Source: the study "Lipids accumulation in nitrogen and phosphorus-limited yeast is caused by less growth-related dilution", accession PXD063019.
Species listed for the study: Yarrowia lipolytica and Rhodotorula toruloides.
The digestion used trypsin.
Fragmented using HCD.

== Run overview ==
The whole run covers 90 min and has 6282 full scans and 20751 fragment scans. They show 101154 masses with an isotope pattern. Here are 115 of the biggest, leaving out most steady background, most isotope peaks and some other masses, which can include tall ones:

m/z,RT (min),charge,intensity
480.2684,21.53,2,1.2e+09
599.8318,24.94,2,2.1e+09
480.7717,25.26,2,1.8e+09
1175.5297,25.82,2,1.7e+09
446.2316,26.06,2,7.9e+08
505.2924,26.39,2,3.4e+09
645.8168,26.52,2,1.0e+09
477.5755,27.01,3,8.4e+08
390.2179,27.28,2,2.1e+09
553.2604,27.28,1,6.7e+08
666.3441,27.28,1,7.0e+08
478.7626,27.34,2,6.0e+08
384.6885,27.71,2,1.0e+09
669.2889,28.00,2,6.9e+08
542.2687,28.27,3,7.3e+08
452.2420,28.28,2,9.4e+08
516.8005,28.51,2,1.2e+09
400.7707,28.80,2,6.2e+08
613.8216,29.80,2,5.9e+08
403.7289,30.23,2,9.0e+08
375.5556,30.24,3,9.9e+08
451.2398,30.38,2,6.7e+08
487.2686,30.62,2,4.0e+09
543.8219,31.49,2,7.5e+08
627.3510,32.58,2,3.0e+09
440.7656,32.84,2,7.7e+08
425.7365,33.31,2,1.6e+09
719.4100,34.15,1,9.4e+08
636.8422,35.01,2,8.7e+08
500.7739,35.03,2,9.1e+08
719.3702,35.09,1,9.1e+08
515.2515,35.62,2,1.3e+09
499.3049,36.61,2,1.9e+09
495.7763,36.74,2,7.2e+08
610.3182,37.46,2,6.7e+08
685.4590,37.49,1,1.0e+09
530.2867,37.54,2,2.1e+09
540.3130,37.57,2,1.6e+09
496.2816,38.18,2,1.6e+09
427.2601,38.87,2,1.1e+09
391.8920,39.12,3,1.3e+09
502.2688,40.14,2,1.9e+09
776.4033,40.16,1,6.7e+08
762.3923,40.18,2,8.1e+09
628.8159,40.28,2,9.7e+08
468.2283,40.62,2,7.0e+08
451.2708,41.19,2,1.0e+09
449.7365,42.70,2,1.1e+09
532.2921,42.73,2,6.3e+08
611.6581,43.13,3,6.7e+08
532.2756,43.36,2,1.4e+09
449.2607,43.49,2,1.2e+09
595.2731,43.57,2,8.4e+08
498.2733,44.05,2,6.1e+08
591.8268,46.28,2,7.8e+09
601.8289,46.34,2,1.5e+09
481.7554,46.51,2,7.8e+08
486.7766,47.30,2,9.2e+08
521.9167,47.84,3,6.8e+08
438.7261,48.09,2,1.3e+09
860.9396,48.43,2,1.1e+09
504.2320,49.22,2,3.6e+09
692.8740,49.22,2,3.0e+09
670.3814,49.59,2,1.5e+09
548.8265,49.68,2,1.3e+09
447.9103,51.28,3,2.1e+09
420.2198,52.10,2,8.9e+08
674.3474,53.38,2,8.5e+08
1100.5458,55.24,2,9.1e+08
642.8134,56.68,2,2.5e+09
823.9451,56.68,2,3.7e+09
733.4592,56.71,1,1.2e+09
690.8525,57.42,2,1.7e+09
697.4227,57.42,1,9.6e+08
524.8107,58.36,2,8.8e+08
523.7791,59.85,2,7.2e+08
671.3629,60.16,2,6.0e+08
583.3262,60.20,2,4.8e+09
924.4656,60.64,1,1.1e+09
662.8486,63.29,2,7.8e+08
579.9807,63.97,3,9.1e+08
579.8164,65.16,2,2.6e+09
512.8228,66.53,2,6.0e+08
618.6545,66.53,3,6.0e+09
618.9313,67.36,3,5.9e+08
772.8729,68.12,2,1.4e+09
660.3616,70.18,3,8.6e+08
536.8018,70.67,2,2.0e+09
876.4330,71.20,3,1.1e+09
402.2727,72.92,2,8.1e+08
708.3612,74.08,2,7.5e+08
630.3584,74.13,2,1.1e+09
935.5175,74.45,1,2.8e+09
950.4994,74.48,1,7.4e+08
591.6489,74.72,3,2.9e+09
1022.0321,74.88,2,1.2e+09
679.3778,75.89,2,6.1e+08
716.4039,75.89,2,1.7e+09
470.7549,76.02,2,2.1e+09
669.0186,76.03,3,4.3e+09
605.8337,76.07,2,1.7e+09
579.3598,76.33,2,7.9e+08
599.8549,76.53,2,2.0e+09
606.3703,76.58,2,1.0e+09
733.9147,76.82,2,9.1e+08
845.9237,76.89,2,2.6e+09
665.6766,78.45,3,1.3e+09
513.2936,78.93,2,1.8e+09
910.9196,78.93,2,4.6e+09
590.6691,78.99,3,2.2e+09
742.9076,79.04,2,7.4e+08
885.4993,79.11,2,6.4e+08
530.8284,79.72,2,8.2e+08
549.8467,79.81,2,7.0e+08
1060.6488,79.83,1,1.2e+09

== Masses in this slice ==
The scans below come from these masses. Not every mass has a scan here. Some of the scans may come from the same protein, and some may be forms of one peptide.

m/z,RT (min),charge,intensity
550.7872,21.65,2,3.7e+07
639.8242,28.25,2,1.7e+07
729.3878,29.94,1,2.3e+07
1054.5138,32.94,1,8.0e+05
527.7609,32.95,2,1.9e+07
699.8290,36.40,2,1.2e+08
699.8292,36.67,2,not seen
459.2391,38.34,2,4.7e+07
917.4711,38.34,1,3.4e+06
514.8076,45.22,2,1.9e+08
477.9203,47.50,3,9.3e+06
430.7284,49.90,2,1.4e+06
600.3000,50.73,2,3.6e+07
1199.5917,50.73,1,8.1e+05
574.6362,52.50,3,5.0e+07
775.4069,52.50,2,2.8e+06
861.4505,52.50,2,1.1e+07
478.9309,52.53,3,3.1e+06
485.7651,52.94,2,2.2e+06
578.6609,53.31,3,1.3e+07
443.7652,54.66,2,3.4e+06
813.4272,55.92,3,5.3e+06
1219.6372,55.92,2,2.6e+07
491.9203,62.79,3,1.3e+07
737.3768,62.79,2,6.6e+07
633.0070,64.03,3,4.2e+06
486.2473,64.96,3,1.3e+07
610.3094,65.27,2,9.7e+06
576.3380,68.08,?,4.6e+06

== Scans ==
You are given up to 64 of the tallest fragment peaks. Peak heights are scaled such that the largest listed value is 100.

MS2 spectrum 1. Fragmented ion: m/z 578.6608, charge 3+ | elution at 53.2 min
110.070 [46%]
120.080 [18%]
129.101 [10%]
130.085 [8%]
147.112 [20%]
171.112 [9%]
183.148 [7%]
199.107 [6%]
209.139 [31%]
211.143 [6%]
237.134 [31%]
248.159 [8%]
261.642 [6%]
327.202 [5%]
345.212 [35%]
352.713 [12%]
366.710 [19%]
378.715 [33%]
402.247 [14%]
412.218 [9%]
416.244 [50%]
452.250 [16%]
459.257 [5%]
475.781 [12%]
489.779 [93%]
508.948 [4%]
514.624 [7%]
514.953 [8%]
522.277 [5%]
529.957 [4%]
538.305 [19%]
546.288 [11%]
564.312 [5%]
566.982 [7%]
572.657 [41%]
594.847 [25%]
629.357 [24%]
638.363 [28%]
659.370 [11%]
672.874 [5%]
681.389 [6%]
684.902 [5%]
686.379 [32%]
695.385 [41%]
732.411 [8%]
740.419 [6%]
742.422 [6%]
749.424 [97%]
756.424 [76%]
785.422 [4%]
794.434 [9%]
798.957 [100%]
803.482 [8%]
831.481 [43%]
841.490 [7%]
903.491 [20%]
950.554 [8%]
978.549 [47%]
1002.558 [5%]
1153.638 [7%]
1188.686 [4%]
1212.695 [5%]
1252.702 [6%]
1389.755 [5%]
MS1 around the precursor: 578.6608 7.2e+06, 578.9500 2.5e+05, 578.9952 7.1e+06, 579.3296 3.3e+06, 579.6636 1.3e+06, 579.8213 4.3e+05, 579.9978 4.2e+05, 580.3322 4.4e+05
Possible peptides:
1. HVERPIVFPLSNPTK (0.99)
Source protein: Malic enzyme (FGENESH: predicted gene_5.140, A0A0K3CAF6)
Assigned peaks: y1 (147.11) | y2 (248.16) | y3 (345.21) | y4 (459.26) | y5 (546.29) | y6 (659.37) | y7 (756.42) | y7^2 (378.72) | y8 (903.49) | y8^2 (452.25) | y9 (1002.56) | y11 (1212.70) | y12^2 (684.90) | y13^2 (749.42) | y14^2 (798.96) | b2 (237.13) | b4 (522.28) | b4^2 (261.64) | b6 (732.41) | b6^2 (366.71) | b7 (831.48) | b7^2 (416.24) | b8 (978.55) | b8^2 (489.78) | b9^2 (538.31) | b10 (1188.69) | b10^2 (594.85) | b11^2 (638.36) | b12 (1389.76) | b12^2 (695.39) | b14^2 (794.43) | y1-H2O (129.10) | y1-NH3 (130.09) | y3-H2O (327.20) | y13-H2O^2 (740.42) | b11-H2O^2 (629.36) | b12-H2O^2 (686.38) | b14-H2O^2 (785.42) | a2 (209.14) | a7 (803.48) | a8 (950.55) | p-H2O^3 (572.66) | internal PT-CO (171.11) | internal PI-CO (183.15) | internal PT (199.11) | internal PI (211.14) | internal PLSN (412.22) | Imm-H (110.07) | Imm-F (120.08)

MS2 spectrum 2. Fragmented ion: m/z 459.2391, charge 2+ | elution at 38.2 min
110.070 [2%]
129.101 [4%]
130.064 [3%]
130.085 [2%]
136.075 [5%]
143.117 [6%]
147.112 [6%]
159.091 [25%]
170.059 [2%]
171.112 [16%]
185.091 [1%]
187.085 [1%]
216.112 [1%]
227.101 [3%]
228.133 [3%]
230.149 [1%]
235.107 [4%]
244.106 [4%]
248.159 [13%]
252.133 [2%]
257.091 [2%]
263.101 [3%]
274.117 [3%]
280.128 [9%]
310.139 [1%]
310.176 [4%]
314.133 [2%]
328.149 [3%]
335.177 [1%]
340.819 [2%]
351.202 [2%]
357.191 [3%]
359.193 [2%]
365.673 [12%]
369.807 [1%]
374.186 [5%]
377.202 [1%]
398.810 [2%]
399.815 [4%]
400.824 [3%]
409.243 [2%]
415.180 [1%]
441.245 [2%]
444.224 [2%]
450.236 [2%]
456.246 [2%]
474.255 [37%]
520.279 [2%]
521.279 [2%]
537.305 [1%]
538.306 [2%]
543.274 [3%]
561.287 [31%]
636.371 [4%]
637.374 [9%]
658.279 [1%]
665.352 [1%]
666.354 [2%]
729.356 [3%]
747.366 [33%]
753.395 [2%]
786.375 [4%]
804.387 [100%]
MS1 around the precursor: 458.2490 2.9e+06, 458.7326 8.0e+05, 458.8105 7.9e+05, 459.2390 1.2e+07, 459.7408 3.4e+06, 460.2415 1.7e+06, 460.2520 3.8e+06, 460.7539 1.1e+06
Possible peptides:
1. IGWSPETK (0.99)
Source protein: FGENESH: predicted gene_6.393 protein (FGENESH: predicted gene_6.393, A0A0K3CGF0)
Assigned peaks: y1 (147.11) | y2 (248.16) | y3 (377.20) | y4 (474.26) | y5 (561.29) | y6 (747.37) | y6^2 (374.19) | y7 (804.39) | b2 (171.11) | b3 (357.19) | b4 (444.22) | y1-H2O (129.10) | y1-NH3 (130.09) | y2-H2O (230.15) | y3-H2O (359.19) | y4-H2O (456.25) | y5-H2O (543.27) | y6-H2O (729.36) | y6-NH3^2 (365.67) | y7-H2O (786.38) | a2 (143.12) | p-H2O^2 (450.24) | internal SP (185.09) | internal GW-CO (216.11) | internal PE (227.10) | internal GW (244.11) | internal WS (274.12) | internal PET-H2O (310.14) | internal SPE (314.13) | internal PET (328.15) | internal SPET (415.18) | Imm-W (159.09)

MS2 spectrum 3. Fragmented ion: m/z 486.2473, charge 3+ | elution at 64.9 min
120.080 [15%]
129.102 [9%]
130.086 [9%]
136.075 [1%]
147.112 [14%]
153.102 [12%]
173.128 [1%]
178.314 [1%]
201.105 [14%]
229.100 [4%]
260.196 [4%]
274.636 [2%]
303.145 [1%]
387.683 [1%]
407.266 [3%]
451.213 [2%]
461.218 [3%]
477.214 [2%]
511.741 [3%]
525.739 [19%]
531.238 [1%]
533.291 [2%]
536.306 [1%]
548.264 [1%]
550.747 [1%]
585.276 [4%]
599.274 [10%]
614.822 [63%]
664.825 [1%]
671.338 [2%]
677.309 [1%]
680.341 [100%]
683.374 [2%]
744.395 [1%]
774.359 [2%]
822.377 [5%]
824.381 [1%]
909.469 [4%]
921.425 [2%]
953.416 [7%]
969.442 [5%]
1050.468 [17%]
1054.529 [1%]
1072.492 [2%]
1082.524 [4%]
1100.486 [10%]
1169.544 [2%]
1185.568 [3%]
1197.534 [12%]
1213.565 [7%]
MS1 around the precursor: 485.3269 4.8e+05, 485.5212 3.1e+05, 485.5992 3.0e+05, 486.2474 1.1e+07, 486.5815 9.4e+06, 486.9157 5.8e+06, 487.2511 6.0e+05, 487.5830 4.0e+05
Possible peptides:
1. PMYRPEFEFLK (0.99)
Source protein: UROD/MetE-like protein (AAT19DRAFT_12876, A0A2T0AD07)
Assigned peaks: y1 (147.11) | y2 (260.20) | y3 (407.27) | y4 (536.31) | y5 (683.37) | y7 (909.47) | y8^2 (533.29) | y9^2 (614.82) | y10^2 (680.34) | b2 (229.10) | b4 (548.26) | b4^2 (274.64) | b6 (774.36) | b6^2 (387.68) | b7 (921.43) | b7^2 (461.22) | b8 (1050.47) | b8^2 (525.74) | b9 (1197.53) | b9^2 (599.27) | y1-H2O (129.10) | y1-NH3 (130.09) | y10-H2O^2 (671.34) | b4-NH3 (531.24) | a2 (201.11) | a9 (1169.54) | internal MYR (451.21) | Imm-F (120.08) | Imm-Y (136.08)

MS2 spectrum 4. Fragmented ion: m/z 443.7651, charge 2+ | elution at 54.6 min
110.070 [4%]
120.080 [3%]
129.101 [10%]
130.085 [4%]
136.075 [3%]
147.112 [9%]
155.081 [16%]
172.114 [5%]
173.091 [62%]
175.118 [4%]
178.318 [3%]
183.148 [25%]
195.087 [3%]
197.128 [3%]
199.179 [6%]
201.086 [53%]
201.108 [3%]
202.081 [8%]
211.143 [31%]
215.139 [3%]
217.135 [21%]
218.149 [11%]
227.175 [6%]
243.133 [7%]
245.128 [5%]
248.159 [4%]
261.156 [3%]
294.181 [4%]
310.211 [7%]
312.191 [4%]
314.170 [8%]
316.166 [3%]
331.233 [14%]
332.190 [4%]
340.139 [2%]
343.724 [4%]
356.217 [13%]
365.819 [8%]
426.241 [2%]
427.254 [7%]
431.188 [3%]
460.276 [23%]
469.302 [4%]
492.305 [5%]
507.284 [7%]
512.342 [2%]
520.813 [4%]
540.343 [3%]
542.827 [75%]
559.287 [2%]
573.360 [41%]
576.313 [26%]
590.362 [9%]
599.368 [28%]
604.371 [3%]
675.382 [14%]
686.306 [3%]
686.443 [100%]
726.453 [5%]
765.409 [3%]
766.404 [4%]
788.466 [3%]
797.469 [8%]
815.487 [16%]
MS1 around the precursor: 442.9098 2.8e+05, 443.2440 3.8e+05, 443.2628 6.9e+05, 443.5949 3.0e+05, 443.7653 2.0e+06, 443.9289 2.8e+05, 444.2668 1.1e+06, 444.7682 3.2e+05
Possible peptides:
1. AELLELAK (0.98)
Source protein: Trafficking protein particle complex subunit 10, TRAPPC10-domain containing protein (AAT19DRAFT_9906, A0A2T0A1C4)
Assigned peaks: y1 (147.11) | y2 (218.15) | y3 (331.23) | y4 (460.28) | y5 (573.36) | y6 (686.44) | y6^2 (343.72) | y7 (815.49) | b2 (201.09) | b3 (314.17) | b4 (427.25) | y1-H2O (129.10) | y1-NH3 (130.09) | y7-H2O (797.47) | a2 (173.09) | internal LL-CO (199.18) | internal EL-CO (215.14) | internal LL (227.18) | internal EL (243.13) | internal ELL (356.22) | internal LLEL (469.30)

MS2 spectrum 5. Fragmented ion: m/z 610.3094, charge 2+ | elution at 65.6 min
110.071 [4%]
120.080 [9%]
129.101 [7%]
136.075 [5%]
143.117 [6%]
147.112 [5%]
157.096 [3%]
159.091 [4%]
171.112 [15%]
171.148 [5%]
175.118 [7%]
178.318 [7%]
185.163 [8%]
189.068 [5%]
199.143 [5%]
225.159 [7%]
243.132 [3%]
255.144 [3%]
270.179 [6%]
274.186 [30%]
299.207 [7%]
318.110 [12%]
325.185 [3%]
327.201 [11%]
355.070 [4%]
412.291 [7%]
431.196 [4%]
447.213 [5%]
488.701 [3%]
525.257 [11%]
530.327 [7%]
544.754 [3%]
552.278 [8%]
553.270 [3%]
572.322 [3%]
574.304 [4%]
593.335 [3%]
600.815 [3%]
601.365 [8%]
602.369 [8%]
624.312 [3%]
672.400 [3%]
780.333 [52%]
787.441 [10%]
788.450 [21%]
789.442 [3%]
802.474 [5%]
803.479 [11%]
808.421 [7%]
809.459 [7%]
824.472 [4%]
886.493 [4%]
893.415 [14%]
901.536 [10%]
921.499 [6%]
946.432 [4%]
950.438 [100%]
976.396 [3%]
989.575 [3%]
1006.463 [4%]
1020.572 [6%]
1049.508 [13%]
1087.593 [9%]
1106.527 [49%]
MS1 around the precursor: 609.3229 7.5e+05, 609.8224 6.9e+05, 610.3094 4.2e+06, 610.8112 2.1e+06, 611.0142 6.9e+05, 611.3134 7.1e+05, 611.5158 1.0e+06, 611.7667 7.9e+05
Possible peptides:
1. IGVGIC(nem)YDVR (0.99)
Source protein: FGENESH: predicted gene_6.393 protein (FGENESH: predicted gene_6.393, A0A0K3CGF0)
Assigned peaks: y1 (175.12) | y2 (274.19) | y4 (552.28) | y5 (780.33) | y6 (893.42) | y6^2 (447.21) | y7 (950.44) | y8 (1049.51) | y8^2 (525.26) | y9 (1106.53) | b2 (171.11) | b3 (270.18) | b4 (327.20) | b8 (946.43) | a2 (143.12) | a4 (299.21) | internal GV-CO (129.10) | internal GV (157.10) | Imm-Y (136.08)
Another precursor seems to contribute: MGELWAGVGAVK (2+), giving y1 (147.11) | b2 (189.07) | b3 (318.11) | b4 (431.20) | y6 (530.33) | y7 (601.37) | y8 (787.44)

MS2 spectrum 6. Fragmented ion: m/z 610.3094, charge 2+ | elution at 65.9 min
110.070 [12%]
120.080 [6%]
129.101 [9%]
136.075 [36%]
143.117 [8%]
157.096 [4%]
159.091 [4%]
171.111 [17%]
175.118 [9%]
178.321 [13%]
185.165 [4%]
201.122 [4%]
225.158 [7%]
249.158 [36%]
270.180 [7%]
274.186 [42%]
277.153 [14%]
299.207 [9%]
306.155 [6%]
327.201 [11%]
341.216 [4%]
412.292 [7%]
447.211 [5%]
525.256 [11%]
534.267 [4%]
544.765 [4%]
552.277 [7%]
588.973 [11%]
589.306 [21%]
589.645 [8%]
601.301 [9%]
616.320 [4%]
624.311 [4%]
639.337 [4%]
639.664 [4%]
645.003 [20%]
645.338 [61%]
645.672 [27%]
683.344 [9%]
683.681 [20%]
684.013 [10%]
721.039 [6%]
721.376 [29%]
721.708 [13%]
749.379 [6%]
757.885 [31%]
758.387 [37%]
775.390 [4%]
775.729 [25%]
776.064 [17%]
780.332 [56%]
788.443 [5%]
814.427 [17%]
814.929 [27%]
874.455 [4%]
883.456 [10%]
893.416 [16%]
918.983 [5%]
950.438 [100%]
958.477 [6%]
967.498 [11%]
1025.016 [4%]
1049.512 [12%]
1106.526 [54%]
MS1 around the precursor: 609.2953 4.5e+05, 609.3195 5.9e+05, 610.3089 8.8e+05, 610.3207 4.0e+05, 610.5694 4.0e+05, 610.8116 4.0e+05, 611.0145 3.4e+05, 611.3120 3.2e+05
The same precursor as scan 5 and at about the same time. The peaks in common include scan 5's y4, y5, y6, y6^2, y7, y8, y8^2 and y9.
Possible peptides:
1. IGVGIC(nem)YDVR (0.99)
Source protein: FGENESH: predicted gene_6.393 protein (FGENESH: predicted gene_6.393, A0A0K3CGF0)
Assigned peaks: y1 (175.12) | y2 (274.19) | y4 (552.28) | y5 (780.33) | y6 (893.42) | y6^2 (447.21) | y7 (950.44) | y8 (1049.51) | y8^2 (525.26) | y9 (1106.53) | b2 (171.11) | b3 (270.18) | b4 (327.20) | y4-H2O (534.27) | y9-H2O^2 (544.77) | a2 (143.12) | a4 (299.21) | p-H2O^2 (601.30) | internal GV-CO (129.10) | internal GV (157.10) | Imm-Y (136.08)

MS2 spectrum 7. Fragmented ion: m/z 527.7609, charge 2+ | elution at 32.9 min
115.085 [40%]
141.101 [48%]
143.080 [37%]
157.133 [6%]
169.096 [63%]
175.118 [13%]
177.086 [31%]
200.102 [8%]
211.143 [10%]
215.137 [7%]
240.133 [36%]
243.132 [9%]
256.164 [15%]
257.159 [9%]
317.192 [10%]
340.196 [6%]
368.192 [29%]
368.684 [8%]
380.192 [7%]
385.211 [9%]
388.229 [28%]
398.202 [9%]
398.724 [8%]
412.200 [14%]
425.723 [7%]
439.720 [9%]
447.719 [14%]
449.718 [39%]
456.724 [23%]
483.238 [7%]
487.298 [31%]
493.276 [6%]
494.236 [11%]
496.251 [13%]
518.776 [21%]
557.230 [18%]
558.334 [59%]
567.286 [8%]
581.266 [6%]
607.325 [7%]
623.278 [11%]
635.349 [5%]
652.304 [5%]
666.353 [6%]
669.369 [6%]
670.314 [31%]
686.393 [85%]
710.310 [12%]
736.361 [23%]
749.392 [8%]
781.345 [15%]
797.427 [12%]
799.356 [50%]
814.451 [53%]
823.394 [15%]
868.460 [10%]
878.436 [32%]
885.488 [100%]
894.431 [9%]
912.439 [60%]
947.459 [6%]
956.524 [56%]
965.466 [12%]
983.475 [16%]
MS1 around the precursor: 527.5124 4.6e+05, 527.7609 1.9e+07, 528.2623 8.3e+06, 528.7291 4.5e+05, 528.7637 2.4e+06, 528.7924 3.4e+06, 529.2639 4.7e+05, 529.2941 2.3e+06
Possible peptides:
1. AALELHNESA (0.99)
Source protein: Thioredoxin (FGENESH: predicted gene_1.491, A0A0K3C808)
Assigned peaks: y2 (177.09) | y5 (557.23) | y6 (670.31) | y7 (799.36) | y8 (912.44) | y8^2 (456.72) | y9 (983.48) | b2 (143.08) | b3 (256.16) | b4 (385.21) | b6 (635.35) | b7 (749.39) | b8 (878.44) | b8^2 (439.72) | b9 (965.47) | b9^2 (483.24) | y6-H2O (652.30) | y7-H2O (781.35) | y8-H2O (894.43) | y8-H2O^2 (447.72) | b9-H2O (947.46) | a2 (115.09) | internal ELH (380.19) | internal LELH (493.28) | internal ELHN (494.24)

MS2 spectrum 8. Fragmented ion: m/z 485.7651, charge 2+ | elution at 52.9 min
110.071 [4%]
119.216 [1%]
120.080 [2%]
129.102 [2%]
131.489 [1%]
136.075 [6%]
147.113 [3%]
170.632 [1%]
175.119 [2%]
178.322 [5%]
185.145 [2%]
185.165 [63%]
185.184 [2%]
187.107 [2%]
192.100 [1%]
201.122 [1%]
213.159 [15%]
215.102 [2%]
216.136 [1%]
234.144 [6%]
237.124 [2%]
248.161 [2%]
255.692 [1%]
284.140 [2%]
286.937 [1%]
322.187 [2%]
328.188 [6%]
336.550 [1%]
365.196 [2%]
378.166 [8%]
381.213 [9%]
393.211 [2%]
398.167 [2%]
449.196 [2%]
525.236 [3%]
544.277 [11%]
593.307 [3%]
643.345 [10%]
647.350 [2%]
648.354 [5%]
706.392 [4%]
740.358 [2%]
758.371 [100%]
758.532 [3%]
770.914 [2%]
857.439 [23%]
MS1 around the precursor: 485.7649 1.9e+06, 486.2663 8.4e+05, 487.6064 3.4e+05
Possible peptides:
1. LVDVYFSK (0.99)
Source protein: BY PROTMAP: gi|342321075|gb|EGU13013.1| Proteophosphoglycan 5 [Rhodotorula glutinis ATCC 204091] (FGENESH: predicted gene_5.605, A0A0K3CBS0)
Assigned peaks: y1 (147.11) | y2 (234.14) | y3 (381.21) | y4 (544.28) | y5 (643.35) | y6 (758.37) | y7 (857.44) | b2 (213.16) | b3 (328.19) | y1-H2O (129.10) | y2-H2O (216.14) | y6-H2O (740.36) | a2 (185.17) | internal VD-CO (187.11) | internal VD (215.10) | internal DVY (378.17) | internal YFS (398.17) | internal DVYF (525.24) | Imm-F (120.08) | Imm-Y (136.08)

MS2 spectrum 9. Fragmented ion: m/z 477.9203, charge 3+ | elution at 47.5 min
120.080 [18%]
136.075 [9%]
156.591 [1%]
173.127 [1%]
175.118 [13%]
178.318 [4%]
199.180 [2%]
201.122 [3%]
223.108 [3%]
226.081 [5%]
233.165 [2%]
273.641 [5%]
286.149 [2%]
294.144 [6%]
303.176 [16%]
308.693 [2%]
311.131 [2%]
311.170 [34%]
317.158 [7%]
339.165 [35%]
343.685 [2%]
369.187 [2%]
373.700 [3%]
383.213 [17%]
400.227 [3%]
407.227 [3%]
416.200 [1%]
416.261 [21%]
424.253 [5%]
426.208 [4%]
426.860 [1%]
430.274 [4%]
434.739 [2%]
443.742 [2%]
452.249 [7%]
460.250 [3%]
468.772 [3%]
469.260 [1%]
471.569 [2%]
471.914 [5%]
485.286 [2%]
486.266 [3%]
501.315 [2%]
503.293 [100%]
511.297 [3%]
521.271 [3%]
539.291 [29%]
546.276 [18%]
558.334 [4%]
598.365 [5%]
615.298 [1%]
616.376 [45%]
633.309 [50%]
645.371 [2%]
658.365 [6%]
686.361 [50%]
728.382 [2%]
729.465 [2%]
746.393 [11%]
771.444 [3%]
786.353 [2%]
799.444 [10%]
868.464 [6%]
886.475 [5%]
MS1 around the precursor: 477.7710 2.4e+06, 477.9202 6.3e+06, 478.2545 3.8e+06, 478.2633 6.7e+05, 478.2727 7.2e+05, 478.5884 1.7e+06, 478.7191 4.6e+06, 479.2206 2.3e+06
Possible peptides:
1. RPDGLFLSYAHR (0.99)
Source protein: Malic enzyme (FGENESH: predicted gene_5.140, A0A0K3CAF6)
Assigned peaks: y1 (175.12) | y2^2 (156.59) | y3 (383.21) | y4 (546.28) | y4^2 (273.64) | y5 (633.31) | y5^2 (317.16) | y6 (746.39) | y6^2 (373.70) | b3 (369.19) | b4 (426.21) | b5 (539.29) | b6 (686.36) | b6^2 (343.69) | b7 (799.44) | b7^2 (400.23) | b8 (886.48) | b8^2 (443.74) | y5-H2O (615.30) | y6-H2O (728.38) | b8-H2O (868.46) | b8-H2O^2 (434.74) | a5 (511.30) | a6 (658.37) | a7 (771.44) | p-H2O^3 (471.91) | internal LS-CO (173.13) | internal LS (201.12) | Imm-F (120.08) | Imm-Y (136.08)

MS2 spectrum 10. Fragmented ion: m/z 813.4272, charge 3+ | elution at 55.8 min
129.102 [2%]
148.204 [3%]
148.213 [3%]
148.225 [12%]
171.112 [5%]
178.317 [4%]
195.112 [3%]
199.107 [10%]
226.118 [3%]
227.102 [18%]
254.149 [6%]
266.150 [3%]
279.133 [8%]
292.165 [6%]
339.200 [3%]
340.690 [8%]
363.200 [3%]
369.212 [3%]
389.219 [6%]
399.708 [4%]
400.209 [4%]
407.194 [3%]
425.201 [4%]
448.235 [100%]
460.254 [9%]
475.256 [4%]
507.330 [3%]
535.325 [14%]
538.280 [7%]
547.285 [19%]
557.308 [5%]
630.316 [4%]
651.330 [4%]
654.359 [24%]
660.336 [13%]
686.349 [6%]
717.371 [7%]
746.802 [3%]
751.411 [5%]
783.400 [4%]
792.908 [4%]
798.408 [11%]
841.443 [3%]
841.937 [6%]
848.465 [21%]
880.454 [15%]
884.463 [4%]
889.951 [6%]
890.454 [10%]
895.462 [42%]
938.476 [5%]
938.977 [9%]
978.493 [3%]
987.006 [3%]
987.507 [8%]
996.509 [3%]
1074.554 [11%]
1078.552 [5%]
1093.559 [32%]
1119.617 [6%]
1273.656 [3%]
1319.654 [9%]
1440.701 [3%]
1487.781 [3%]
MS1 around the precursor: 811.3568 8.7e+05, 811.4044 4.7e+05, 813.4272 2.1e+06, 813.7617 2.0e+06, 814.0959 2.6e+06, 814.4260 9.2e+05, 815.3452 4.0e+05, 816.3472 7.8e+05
Possible peptides:
1. ASLPPPPPPPPAPEPTPPAGGPGSAGK (0.90)
Source protein: Dihydroorotate dehydrogenase (quinone), mitochondrial (FGENESH: predicted gene_1.395, A0A0K3C4I5)
Assigned peaks: y8 (630.32) | y10 (798.41) | y10^2 (399.71) | y11 (895.46) | y11^2 (448.24) | y12 (996.51) | y13 (1093.56) | y13^2 (547.29) | y15 (1319.65) | y15^2 (660.34) | y18^2 (792.91) | y20^2 (889.95) | y21^2 (938.48) | y22^2 (987.01) | b4 (369.21) | b12 (1119.62) | y1-H2O (129.10) | y12-H2O (978.49) | y13-H2O^2 (538.28) | y15-H2O^2 (651.33) | b3-H2O (254.15) | internal PT-CO (171.11) | internal PP (195.11) | internal PT (199.11) | internal PAG (226.12) | internal PE (227.10) | internal PPA (266.15) | internal PPP (292.17) | internal PPPA (363.20) | internal PPPP (389.22) | internal PEPT (425.20) | internal PPPPA (460.25) | internal PPPPPA (557.31) | y20^2 13C (890.45) | y21^2 13C (938.98)

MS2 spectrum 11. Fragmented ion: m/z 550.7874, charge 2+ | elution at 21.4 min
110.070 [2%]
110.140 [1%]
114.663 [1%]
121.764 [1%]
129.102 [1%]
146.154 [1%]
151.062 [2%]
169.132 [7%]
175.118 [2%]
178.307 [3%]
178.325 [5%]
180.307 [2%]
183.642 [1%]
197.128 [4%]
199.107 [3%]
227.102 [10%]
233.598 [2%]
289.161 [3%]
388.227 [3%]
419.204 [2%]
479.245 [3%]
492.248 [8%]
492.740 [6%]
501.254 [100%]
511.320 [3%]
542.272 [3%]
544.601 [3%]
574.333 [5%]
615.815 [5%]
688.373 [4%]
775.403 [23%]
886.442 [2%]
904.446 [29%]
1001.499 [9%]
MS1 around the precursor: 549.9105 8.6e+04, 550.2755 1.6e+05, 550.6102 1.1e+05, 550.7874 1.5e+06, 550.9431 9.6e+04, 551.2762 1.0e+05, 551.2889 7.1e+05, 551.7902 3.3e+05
Possible peptides:
1. VPESNSVVNR (0.99)
Source protein: Dihydroorotate dehydrogenase (quinone), mitochondrial (FGENESH: predicted gene_1.395, A0A0K3C4I5)
Assigned peaks: y1 (175.12) | y2 (289.16) | y3 (388.23) | y5 (574.33) | y6 (688.37) | y7 (775.40) | y8 (904.45) | y9 (1001.50) | y9^2 (501.25) | b2 (197.13) | y8-H2O (886.44) | y9-H2O^2 (492.25) | y9-NH3^2 (492.74) | a2 (169.13) | p-NH3^2 (542.27) | internal PE-CO (199.11) | internal PE (227.10)

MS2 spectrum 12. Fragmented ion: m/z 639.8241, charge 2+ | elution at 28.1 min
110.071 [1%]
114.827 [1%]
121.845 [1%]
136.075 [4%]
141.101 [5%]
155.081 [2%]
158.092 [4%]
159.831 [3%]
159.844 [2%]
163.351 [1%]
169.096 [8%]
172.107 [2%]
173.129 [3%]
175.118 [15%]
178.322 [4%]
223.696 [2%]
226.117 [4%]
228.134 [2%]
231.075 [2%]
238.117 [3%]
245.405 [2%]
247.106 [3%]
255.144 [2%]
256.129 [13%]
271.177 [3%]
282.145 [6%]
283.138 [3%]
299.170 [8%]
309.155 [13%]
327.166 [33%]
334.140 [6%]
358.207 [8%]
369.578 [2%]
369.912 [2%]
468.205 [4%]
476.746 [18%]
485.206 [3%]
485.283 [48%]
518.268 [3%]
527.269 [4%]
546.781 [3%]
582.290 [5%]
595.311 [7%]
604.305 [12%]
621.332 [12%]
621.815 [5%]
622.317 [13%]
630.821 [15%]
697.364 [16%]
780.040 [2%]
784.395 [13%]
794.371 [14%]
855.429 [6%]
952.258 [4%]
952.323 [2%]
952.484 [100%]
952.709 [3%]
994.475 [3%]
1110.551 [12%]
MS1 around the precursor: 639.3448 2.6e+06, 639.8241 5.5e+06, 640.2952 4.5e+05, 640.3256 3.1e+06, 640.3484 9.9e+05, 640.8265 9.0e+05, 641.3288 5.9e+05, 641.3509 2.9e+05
Possible peptides:
1. APGTPASPDPNVR (0.99)
Source protein: Nucleotide-sugar transporter-domain containing protein (AAT19DRAFT_15507, A0A2T0A7G2)
Assigned peaks: y1 (175.12) | y4 (485.28) | y6 (697.36) | y7 (784.40) | y8 (855.43) | y9 (952.48) | y9^2 (476.75) | y10^2 (527.27) | y11 (1110.55) | y12^2 (604.31) | b2 (169.10) | b3 (226.12) | b4 (327.17) | b7 (582.29) | b9 (794.37) | y1-NH3 (158.09) | y10-H2O^2 (518.27) | y11-H2O^2 (546.78) | b4-H2O (309.16) | a2 (141.10) | a4 (299.17) | p-H2O^2 (630.82) | internal PG (155.08) | internal PGT-H2O (238.12) | internal PGT (256.13) | internal PASPD (468.21)

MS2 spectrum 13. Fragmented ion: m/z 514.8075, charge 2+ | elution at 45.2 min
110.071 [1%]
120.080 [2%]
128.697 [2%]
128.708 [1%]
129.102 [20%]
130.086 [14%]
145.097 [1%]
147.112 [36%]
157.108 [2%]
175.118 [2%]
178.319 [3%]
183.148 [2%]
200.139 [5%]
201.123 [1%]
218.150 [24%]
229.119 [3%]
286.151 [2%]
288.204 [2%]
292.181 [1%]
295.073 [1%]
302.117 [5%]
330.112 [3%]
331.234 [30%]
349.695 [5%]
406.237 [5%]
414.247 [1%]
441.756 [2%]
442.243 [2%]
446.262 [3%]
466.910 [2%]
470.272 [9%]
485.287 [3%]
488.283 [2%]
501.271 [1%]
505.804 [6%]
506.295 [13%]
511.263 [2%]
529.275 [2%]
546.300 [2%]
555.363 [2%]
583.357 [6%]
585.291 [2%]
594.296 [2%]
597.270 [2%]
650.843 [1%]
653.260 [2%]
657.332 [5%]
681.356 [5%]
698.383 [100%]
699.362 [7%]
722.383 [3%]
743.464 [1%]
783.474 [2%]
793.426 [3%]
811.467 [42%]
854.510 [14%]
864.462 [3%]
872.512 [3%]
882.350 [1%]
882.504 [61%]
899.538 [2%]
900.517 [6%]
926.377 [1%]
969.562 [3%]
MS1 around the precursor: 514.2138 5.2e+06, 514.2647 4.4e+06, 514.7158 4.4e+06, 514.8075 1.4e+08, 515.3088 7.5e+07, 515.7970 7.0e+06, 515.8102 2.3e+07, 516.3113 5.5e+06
Possible peptides:
1. REAILDLAK (0.99)
Source protein: RHTO0S19e00672g1_1 (RHTO0S_19e00672g, A0A061BF91)
Assigned peaks: y1 (147.11) | y2 (218.15) | y3 (331.23) | y4 (446.26) | y7 (743.46) | y8 (872.51) | b2 (286.15) | b4 (470.27) | b5 (583.36) | b5^2 (292.18) | b6 (698.38) | b6^2 (349.70) | b7 (811.47) | b7^2 (406.24) | b8 (882.50) | b8^2 (441.76) | y1-H2O (129.10) | y1-NH3 (130.09) | y2-H2O (200.14) | y2-NH3 (201.12) | b6-NH3 (681.36) | a5 (555.36) | a7 (783.47) | a8 (854.51) | p-H2O^2 (505.80) | p-NH3^2 (506.30) | internal LD (229.12)

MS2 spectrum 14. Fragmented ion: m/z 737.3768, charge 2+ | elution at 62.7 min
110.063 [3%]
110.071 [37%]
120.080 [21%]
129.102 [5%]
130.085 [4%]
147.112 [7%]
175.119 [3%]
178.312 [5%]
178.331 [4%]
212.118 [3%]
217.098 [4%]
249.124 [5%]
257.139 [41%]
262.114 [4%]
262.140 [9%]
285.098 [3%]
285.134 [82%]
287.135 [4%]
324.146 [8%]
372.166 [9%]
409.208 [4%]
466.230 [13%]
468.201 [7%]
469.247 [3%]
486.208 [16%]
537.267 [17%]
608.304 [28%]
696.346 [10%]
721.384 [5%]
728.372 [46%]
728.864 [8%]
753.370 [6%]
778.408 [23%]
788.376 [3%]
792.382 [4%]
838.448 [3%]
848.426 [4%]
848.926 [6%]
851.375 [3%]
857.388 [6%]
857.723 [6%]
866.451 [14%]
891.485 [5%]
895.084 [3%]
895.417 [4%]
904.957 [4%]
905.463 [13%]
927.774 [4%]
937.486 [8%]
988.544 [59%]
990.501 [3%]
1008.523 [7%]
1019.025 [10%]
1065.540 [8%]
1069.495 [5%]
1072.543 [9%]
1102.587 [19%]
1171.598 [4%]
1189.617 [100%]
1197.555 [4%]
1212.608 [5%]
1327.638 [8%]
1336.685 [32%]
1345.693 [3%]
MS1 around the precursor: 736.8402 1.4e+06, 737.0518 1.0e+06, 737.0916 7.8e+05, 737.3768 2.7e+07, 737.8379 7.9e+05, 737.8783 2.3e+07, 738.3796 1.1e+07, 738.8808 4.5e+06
Possible peptides:
1. HFSNPIGIAAGFDK (0.99)
Source protein: Dihydroorotate dehydrogenase (quinone), mitochondrial (FGENESH: predicted gene_1.395, A0A0K3C4I5)
Assigned peaks: y1 (147.11) | y2 (262.14) | y3 (409.21) | y4 (466.23) | y5 (537.27) | y6 (608.30) | y7 (721.38) | y8 (778.41) | y9 (891.49) | y10 (988.54) | y11 (1102.59) | y12 (1189.62) | y13 (1336.69) | b2 (285.13) | b3 (372.17) | b4 (486.21) | b6 (696.35) | b7 (753.37) | b8 (866.45) | b9 (937.49) | b9^2 (469.25) | b10 (1008.52) | b11 (1065.54) | b12 (1212.61) | b13 (1327.64) | y1-H2O (129.10) | y1-NH3 (130.09) | y12-H2O (1171.60) | b4-H2O (468.20) | a2 (257.14) | p-H2O^2 (728.37) | p-NH3^2 (728.86) | Imm-H (110.07) | Imm-F (120.08)

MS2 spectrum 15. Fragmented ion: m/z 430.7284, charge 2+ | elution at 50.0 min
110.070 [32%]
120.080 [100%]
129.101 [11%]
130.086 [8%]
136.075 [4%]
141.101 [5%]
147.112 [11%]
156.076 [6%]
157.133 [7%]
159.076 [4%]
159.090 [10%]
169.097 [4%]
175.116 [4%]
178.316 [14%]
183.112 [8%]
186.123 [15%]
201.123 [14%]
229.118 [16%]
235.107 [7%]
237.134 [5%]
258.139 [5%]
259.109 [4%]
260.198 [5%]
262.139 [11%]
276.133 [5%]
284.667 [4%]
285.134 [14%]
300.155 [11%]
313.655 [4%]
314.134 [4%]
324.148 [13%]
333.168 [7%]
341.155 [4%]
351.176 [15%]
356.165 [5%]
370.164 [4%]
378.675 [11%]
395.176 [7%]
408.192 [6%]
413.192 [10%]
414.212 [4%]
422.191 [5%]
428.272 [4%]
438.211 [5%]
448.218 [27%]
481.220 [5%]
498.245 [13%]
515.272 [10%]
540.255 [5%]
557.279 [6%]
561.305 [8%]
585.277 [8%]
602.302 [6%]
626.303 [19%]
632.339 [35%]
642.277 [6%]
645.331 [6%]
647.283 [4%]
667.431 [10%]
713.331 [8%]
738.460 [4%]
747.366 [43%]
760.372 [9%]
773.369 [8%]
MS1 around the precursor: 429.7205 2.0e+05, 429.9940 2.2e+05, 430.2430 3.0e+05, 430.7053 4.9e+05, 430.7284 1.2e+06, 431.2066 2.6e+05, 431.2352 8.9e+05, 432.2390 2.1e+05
Possible peptides:
1. LDAIWDK (0.95)
Source protein: alpha-1,2-Mannosidase (AAT19DRAFT_11135, A0A2S9ZX85)
Assigned peaks: y1 (147.11) | y2 (262.14) | y3 (448.22) | y4 (561.31) | y5 (632.34) | y6 (747.37) | b2 (229.12) | b3 (300.16) | y1-H2O (129.10) | y1-NH3 (130.09) | a2 (201.12) | Imm-W (159.09)

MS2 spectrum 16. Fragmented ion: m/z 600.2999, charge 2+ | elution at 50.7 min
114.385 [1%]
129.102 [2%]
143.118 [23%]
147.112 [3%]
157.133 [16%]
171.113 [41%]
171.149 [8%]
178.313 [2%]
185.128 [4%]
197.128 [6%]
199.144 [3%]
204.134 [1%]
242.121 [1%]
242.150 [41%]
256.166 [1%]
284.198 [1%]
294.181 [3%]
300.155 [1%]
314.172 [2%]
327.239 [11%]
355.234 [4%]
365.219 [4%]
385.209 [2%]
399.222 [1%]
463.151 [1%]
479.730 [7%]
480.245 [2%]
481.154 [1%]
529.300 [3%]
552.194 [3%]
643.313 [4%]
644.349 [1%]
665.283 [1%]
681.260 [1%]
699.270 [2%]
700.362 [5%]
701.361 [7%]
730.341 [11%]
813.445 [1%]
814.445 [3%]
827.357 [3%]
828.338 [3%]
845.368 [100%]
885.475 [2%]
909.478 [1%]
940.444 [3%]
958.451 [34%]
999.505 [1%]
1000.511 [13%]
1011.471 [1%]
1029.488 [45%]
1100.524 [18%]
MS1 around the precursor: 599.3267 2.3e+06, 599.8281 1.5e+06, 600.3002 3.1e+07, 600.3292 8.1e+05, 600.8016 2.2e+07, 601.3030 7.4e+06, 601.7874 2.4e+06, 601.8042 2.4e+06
Possible peptides:
1. VAAIDSYDAFK (0.99)
Source protein: Thioredoxin (FGENESH: predicted gene_1.491, A0A0K3C808)
Assigned peaks: y1 (147.11) | y2 (294.18) | y3 (365.22) | y4 (480.25) | y5 (643.31) | y6 (730.34) | y7 (845.37) | y8 (958.45) | y8^2 (479.73) | y9 (1029.49) | y10 (1100.52) | b2 (171.11) | b3 (242.15) | b4 (355.23) | y1-H2O (129.10) | y7-H2O (827.36) | y7-NH3 (828.34) | y8-H2O (940.44) | y9-H2O (1011.47) | a2 (143.12) | a4 (327.24) | internal AI-CO (157.13) | internal AI (185.13) | internal AAI (256.17) | internal AID (300.16) | internal DSYD (481.15)

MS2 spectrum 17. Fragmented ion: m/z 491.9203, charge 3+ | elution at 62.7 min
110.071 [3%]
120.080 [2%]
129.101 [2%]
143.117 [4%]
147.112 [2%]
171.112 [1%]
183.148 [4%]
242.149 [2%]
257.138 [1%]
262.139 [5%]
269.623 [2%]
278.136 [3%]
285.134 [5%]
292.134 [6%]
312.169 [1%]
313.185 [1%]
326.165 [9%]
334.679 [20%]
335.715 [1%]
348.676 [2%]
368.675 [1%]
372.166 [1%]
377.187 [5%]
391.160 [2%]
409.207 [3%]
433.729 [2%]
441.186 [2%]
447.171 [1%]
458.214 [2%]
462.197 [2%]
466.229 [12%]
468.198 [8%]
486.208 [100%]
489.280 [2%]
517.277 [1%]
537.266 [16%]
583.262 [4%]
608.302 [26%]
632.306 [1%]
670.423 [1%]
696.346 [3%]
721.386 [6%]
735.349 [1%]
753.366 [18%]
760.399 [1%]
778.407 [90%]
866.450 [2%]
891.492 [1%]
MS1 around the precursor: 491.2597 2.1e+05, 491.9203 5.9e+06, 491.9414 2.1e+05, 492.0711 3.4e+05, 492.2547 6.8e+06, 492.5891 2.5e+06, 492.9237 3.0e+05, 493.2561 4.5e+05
The same neutral mass as scan 14, in a different charge state and at about the same time. The peaks in common include that scan's y2, y3, y4, y5, y6, y7, y8 and y9.
Possible peptides:
1. HFSNPIGIAAGFDK (0.99)
Source protein: Dihydroorotate dehydrogenase (quinone), mitochondrial (FGENESH: predicted gene_1.395, A0A0K3C4I5)
Assigned peaks: y1 (147.11) | y2 (262.14) | y3 (409.21) | y4 (466.23) | y5 (537.27) | y6 (608.30) | y7 (721.39) | y8 (778.41) | y9 (891.49) | b2 (285.13) | b3 (372.17) | b4 (486.21) | b5 (583.26) | b5^2 (292.13) | b6 (696.35) | b6^2 (348.68) | b7 (753.37) | b7^2 (377.19) | b8 (866.45) | b8^2 (433.73) | y1-H2O (129.10) | y8-H2O (760.40) | b4-H2O (468.20) | b7-H2O (735.35) | b7-NH3^2 (368.68) | a2 (257.14) | a4 (458.21) | internal IG-CO (143.12) | internal IG (171.11) | internal GIA (242.15) | internal GIAA (313.19) | internal AGFD (391.16) | Imm-H (110.07) | Imm-F (120.08)

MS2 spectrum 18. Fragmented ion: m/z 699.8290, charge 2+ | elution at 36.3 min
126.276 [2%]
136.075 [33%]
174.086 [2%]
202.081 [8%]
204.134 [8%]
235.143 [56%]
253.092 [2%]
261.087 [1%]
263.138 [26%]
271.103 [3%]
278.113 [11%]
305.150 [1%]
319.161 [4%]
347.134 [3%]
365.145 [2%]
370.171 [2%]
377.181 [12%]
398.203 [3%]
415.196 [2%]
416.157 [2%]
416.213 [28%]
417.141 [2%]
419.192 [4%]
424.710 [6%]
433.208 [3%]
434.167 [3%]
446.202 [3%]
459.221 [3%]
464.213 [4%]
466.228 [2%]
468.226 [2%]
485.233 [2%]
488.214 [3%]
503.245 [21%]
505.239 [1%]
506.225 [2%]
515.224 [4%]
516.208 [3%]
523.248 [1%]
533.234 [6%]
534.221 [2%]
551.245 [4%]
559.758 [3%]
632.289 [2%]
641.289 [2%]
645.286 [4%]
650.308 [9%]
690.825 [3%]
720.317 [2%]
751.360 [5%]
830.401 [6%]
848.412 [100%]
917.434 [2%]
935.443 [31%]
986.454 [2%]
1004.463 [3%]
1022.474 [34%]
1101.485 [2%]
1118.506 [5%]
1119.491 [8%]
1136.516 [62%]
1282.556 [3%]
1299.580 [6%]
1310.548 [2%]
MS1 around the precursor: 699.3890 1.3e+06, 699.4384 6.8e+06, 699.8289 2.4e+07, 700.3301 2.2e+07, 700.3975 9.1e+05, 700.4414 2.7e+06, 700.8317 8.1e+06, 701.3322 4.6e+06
Possible peptides:
1. VYNSSPTFSPDGK (0.99)
Source protein: FGENESH: predicted gene_6.393 protein (FGENESH: predicted gene_6.393, A0A0K3CGF0)
Assigned peaks: y2 (204.13) | y3 (319.16) | y4 (416.21) | y5 (503.25) | y6 (650.31) | y7 (751.36) | y8 (848.41) | y8^2 (424.71) | y9 (935.44) | y9^2 (468.23) | y10 (1022.47) | y11 (1136.52) | y12 (1299.58) | b2 (263.14) | b3 (377.18) | b4 (464.21) | b5 (551.25) | y4-H2O (398.20) | y5-H2O (485.23) | y8-H2O (830.40) | y9-H2O (917.43) | y9-H2O^2 (459.22) | y10-H2O (1004.46) | y11-H2O (1118.51) | y11-NH3 (1119.49) | y11-H2O^2 (559.76) | y12-NH3 (1282.56) | y12-H2O^2 (641.29) | b4-H2O (446.20) | b5-H2O (533.23) | b5-NH3 (534.22) | a2 (235.14) | a5 (523.25) | p-H2O^2 (690.83) | internal NS-CO (174.09) | internal NS (202.08) | internal YN (278.11) | internal YNS-H2O (347.13) | internal YNS (365.15) | internal SPTF (433.21) | internal PTFSPD (645.29) | Imm-Y (136.08)

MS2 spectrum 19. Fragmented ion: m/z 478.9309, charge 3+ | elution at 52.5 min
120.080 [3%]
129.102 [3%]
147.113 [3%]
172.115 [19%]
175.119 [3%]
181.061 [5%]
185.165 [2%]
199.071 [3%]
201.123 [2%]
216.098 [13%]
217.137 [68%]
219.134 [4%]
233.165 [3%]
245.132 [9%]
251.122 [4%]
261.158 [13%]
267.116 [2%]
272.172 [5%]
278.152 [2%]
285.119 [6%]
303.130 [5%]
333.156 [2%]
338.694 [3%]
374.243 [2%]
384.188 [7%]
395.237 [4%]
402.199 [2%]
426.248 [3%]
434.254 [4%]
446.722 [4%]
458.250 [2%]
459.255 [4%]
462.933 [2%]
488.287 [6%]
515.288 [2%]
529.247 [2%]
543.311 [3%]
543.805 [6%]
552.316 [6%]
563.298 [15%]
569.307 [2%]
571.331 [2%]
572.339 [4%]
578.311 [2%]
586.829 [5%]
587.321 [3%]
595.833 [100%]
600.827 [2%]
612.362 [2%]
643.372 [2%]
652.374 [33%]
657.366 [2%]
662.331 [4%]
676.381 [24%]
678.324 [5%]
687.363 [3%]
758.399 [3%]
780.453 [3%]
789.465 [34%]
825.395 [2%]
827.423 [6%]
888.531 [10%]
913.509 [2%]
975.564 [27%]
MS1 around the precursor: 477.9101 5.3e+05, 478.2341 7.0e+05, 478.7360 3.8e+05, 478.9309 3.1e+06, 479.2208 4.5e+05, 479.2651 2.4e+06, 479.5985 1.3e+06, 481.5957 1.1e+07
Possible peptides:
1. MISQSVLIERMK (0.99)
Source protein: 40S ribosomal protein S25 (FGENESH: predicted gene_6.471, A0A0K3CFF0)
Assigned peaks: y1 (147.11) | y2 (278.15) | y3 (434.25) | y4 (563.30) | y5 (676.38) | y5^2 (338.69) | y6 (789.47) | y6^2 (395.24) | y7 (888.53) | y8 (975.56) | y8^2 (488.29) | y9^2 (552.32) | y10^2 (595.83) | y11^2 (652.37) | b2 (245.13) | y1-H2O (129.10) | y9-H2O^2 (543.31) | y9-NH3^2 (543.81) | y10-H2O^2 (586.83) | y10-NH3^2 (587.32) | y11-H2O^2 (643.37) | b5-H2O (529.25) | a2 (217.14) | internal IS (201.12) | internal SQ (216.10) | internal SQS-H2O (285.12) | internal SQS (303.13) | internal SQSV (402.20)

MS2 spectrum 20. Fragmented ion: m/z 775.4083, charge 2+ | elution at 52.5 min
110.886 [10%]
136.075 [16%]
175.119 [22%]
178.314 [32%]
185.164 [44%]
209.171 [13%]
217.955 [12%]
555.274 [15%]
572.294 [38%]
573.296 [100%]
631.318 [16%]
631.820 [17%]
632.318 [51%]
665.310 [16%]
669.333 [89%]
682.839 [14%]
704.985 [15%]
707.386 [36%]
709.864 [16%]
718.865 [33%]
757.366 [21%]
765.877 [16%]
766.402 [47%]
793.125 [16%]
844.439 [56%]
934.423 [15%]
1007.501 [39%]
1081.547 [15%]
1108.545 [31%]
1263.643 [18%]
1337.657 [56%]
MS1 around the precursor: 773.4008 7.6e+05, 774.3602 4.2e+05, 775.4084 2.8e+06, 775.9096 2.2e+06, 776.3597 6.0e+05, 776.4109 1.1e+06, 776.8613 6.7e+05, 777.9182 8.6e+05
Possible peptides:
1. IVGATTYHTFNGLR (0.99)
Source protein: Succinate dehydrogenase cytochrome b560 subunit (FGENESH: predicted gene_17.78, A0A0K3CP23)
Assigned peaks: y1 (175.12) | y6 (707.39) | y7 (844.44) | y8 (1007.50) | y9 (1108.55) | y12 (1337.66) | y12^2 (669.33) | y13^2 (718.87) | y13-H2O^2 (709.86) | a2 (185.16) | p-H2O^2 (766.40) | Imm-Y (136.08)

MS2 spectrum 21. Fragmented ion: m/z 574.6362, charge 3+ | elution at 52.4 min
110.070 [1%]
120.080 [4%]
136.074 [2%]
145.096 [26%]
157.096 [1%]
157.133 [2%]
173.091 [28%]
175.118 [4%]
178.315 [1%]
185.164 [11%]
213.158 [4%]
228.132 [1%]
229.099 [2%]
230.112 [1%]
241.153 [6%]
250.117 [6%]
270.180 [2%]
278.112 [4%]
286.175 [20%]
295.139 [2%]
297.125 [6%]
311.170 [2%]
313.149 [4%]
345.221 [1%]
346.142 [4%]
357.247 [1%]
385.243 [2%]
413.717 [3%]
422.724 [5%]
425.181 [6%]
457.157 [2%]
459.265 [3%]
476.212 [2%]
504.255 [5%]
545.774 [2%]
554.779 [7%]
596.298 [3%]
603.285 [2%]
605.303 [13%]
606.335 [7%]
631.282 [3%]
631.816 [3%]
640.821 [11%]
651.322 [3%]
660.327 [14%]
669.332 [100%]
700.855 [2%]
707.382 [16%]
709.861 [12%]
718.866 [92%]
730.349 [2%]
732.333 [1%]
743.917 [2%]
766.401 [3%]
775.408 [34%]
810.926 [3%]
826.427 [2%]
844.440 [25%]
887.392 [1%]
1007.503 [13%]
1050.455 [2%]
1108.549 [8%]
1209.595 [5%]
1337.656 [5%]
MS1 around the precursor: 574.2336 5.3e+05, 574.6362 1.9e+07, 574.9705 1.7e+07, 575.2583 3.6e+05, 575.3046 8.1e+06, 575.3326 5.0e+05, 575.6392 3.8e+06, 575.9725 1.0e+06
Against scan 20, the neutral mass is about 172.08 Da heavier. The two peak together, so the shorter may have broken off the longer in the ion source. Shared peaks include scan 20's y1, y6, y7, y8, y9, y12, y12^2 and y13^2.
Possible peptides:
1. TAIVGATTYHTFNGLR (0.99)
Source protein: Succinate dehydrogenase cytochrome b560 subunit (FGENESH: predicted gene_17.78, A0A0K3CP23)
Assigned peaks: y1 (175.12) | y3 (345.22) | y4 (459.27) | y5 (606.34) | y6 (707.38) | y7 (844.44) | y7^2 (422.72) | y8 (1007.50) | y8^2 (504.26) | y9 (1108.55) | y9^2 (554.78) | y10 (1209.60) | y10^2 (605.30) | y11^2 (640.82) | y12 (1337.66) | y12^2 (669.33) | y13^2 (718.87) | y14^2 (775.41) | y15^2 (810.93) | b2 (173.09) | b3 (286.18) | b4 (385.24) | y7-H2O (826.43) | y7-H2O^2 (413.72) | y9-H2O^2 (545.77) | y10-H2O^2 (596.30) | y11-H2O^2 (631.82) | y12-H2O^2 (660.33) | y13-H2O^2 (709.86) | y14-H2O^2 (766.40) | a2 (145.10) | a4 (357.25) | internal VG (157.10) | internal IV-CO (185.16) | internal IV (213.16) | internal VGA (228.13) | internal GAT (230.11) | internal IVG (270.18) | Imm-H (110.07) | Imm-F (120.08) | Imm-Y (136.07)

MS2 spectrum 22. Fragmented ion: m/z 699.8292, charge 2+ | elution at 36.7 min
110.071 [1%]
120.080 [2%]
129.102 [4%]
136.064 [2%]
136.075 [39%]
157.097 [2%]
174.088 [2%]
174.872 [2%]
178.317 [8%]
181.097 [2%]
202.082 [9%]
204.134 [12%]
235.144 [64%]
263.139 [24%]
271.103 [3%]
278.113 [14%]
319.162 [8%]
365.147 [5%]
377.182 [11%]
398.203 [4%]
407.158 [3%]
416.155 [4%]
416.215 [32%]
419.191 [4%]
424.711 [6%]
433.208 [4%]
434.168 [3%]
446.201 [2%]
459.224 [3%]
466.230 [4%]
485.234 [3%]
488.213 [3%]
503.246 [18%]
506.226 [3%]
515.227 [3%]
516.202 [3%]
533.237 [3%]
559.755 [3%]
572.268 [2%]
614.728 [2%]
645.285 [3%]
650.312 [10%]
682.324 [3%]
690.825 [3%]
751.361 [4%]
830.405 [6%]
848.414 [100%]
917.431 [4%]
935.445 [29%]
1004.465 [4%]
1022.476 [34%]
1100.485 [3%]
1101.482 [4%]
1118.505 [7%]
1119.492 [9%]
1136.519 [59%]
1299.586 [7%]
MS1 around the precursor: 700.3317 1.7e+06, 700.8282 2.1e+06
Same precursor as scan 18 and at about the same time. The peaks in common include that scan's y6, y7, y8, y8^2, y9, y10, y11 and y12.
Possible peptides:
1. VYNSSPTFSPDGK (0.99)
Source protein: FGENESH: predicted gene_6.393 protein (FGENESH: predicted gene_6.393, A0A0K3CGF0)
Assigned peaks: y2 (204.13) | y3 (319.16) | y4 (416.22) | y5 (503.25) | y6 (650.31) | y7 (751.36) | y8 (848.41) | y8^2 (424.71) | y9 (935.45) | y10 (1022.48) | y11 (1136.52) | y12 (1299.59) | b2 (263.14) | b3 (377.18) | y1-H2O (129.10) | y4-H2O (398.20) | y5-H2O (485.23) | y8-H2O (830.41) | y9-H2O (917.43) | y9-H2O^2 (459.22) | y10-H2O (1004.47) | y11-H2O (1118.51) | y11-NH3 (1119.49) | y11-H2O^2 (559.76) | b4-H2O (446.20) | b5-H2O (533.24) | a2 (235.14) | p-H2O^2 (690.83) | internal NS-CO (174.09) | internal NS (202.08) | internal YN (278.11) | internal YNS (365.15) | internal SPTF (433.21) | internal PTFSPD (645.29) | Imm-F (120.08) | Imm-Y (136.08)

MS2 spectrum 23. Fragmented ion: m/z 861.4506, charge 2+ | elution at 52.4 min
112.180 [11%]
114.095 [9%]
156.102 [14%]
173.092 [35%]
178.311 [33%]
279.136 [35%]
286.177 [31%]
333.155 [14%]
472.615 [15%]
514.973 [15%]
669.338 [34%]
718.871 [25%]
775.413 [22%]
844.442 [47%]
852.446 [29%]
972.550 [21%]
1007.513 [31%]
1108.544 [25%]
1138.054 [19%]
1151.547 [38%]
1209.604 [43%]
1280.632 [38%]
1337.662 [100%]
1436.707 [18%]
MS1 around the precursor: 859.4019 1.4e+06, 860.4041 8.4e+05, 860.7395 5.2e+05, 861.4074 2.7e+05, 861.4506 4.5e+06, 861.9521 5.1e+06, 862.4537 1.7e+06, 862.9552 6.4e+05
The same neutral mass as scan 21, in a different charge state and at about the same time. Recurring here: scan 21's y7, y8, y9, y10, y12, y12^2, y13^2 and y14^2.
Possible peptides:
1. TAIVGATTYHTFNGLR (0.99)
Source protein: Succinate dehydrogenase cytochrome b560 subunit (FGENESH: predicted gene_17.78, A0A0K3CP23)
Assigned peaks: y7 (844.44) | y8 (1007.51) | y9 (1108.54) | y10 (1209.60) | y11 (1280.63) | y12 (1337.66) | y12^2 (669.34) | y13 (1436.71) | y13^2 (718.87) | y14^2 (775.41) | b2 (173.09) | b3 (286.18) | p-H2O^2 (852.45)

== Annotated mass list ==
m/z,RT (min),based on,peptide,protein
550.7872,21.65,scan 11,VPESNSVVNR,"Dihydroorotate dehydrogenase (quinone), mitochondrial (A0A0K3C4I5)"
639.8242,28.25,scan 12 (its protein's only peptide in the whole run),APGTPASPDPNVR,Nucleotide-sugar transporter-domain containing protein (A0A2T0A7G2) (rests on one peptide)
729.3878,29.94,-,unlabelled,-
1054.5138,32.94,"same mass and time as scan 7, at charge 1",AALELHNESA,Thioredoxin (A0A0K3C808)
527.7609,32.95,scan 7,AALELHNESA,Thioredoxin (A0A0K3C808)
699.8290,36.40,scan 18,VYNSSPTFSPDGK,FGENESH: predicted gene_6.393 protein (A0A0K3CGF0)
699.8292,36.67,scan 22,VYNSSPTFSPDGK,FGENESH: predicted gene_6.393 protein (A0A0K3CGF0)
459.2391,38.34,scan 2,IGWSPETK,FGENESH: predicted gene_6.393 protein (A0A0K3CGF0)
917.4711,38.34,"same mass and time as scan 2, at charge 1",IGWSPETK,FGENESH: predicted gene_6.393 protein (A0A0K3CGF0)
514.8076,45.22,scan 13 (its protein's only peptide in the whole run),REAILDLAK,RHTO0S19e00672g1_1 (A0A061BF91) (rests on one peptide)
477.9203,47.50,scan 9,RPDGLFLSYAHR,Malic enzyme (A0A0K3CAF6)
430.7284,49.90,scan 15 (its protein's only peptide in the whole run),LDAIWDK,"alpha-1,2-Mannosidase (A0A2S9ZX85) (rests on one peptide)"
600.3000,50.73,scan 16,VAAIDSYDAFK,Thioredoxin (A0A0K3C808)
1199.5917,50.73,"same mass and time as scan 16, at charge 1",VAAIDSYDAFK,Thioredoxin (A0A0K3C808)
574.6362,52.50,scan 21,TAIVGATTYHTFNGLR,Succinate dehydrogenase cytochrome b560 subunit (A0A0K3CP23)
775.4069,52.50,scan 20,IVGATTYHTFNGLR,Succinate dehydrogenase cytochrome b560 subunit (A0A0K3CP23)
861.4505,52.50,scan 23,TAIVGATTYHTFNGLR,Succinate dehydrogenase cytochrome b560 subunit (A0A0K3CP23)
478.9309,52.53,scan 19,MISQSVLIERMK,40S ribosomal protein S25 (A0A0K3CFF0)
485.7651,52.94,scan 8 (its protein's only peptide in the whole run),LVDVYFSK,BY PROTMAP: gi|342321075|gb|EGU13013.1| Proteophosphoglycan 5 [Rhodotorula glutinis ATCC 204091] (A0A0K3CBS0) (rests on one peptide)
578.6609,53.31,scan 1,HVERPIVFPLSNPTK,Malic enzyme (A0A0K3CAF6)
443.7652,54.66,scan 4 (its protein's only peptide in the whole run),AELLELAK,"Trafficking protein particle complex subunit 10, TRAPPC10-domain containing protein (A0A2T0A1C4) (rests on one peptide)"
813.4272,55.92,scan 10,ASLPPPPPPPPAPEPTPPAGGPGSAGK,"Dihydroorotate dehydrogenase (quinone), mitochondrial (A0A0K3C4I5)"
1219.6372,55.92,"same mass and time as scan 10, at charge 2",ASLPPPPPPPPAPEPTPPAGGPGSAGK,"Dihydroorotate dehydrogenase (quinone), mitochondrial (A0A0K3C4I5)"
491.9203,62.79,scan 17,HFSNPIGIAAGFDK,"Dihydroorotate dehydrogenase (quinone), mitochondrial (A0A0K3C4I5)"
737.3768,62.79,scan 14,HFSNPIGIAAGFDK,"Dihydroorotate dehydrogenase (quinone), mitochondrial (A0A0K3C4I5)"
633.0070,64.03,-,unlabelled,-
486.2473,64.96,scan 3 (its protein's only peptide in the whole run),PMYRPEFEFLK,UROD/MetE-like protein (A0A2T0AD07) (rests on one peptide)
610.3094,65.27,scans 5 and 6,IGVGIC(nem)YDVR,FGENESH: predicted gene_6.393 protein (A0A0K3CGF0)
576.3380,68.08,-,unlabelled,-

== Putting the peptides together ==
- Scans 1 and 9: 2 peptides of Malic enzyme (FGENESH: predicted gene_5.140, A0A0K3CAF6). These scans cover residues 183-194 and 473-487 of its 634 residues.
- Scans 2, 5, 6, 18 and 22: 3 peptides of FGENESH: predicted gene_6.393 protein (FGENESH: predicted gene_6.393, A0A0K3CGF0). These scans cover residues 78-85, 126-138 and 181-190 of its 309 residues.
- Scans 7 and 16: 2 peptides of Thioredoxin (FGENESH: predicted gene_1.491, A0A0K3C808). These scans cover residues 2-12 and 99-108 of its 108 residues.
- Scans 10, 11, 14 and 17: 3 peptides of Dihydroorotate dehydrogenase (quinone), mitochondrial (FGENESH: predicted gene_1.395, A0A0K3C4I5). These scans cover residues 63-89, 170-183 and 220-229 of its 709 residues.
- Scans 20, 21 and 23: 2 peptides of Succinate dehydrogenase cytochrome b560 subunit (FGENESH: predicted gene_17.78, A0A0K3CP23). These scans cover residues 121-136 of its 172 residues.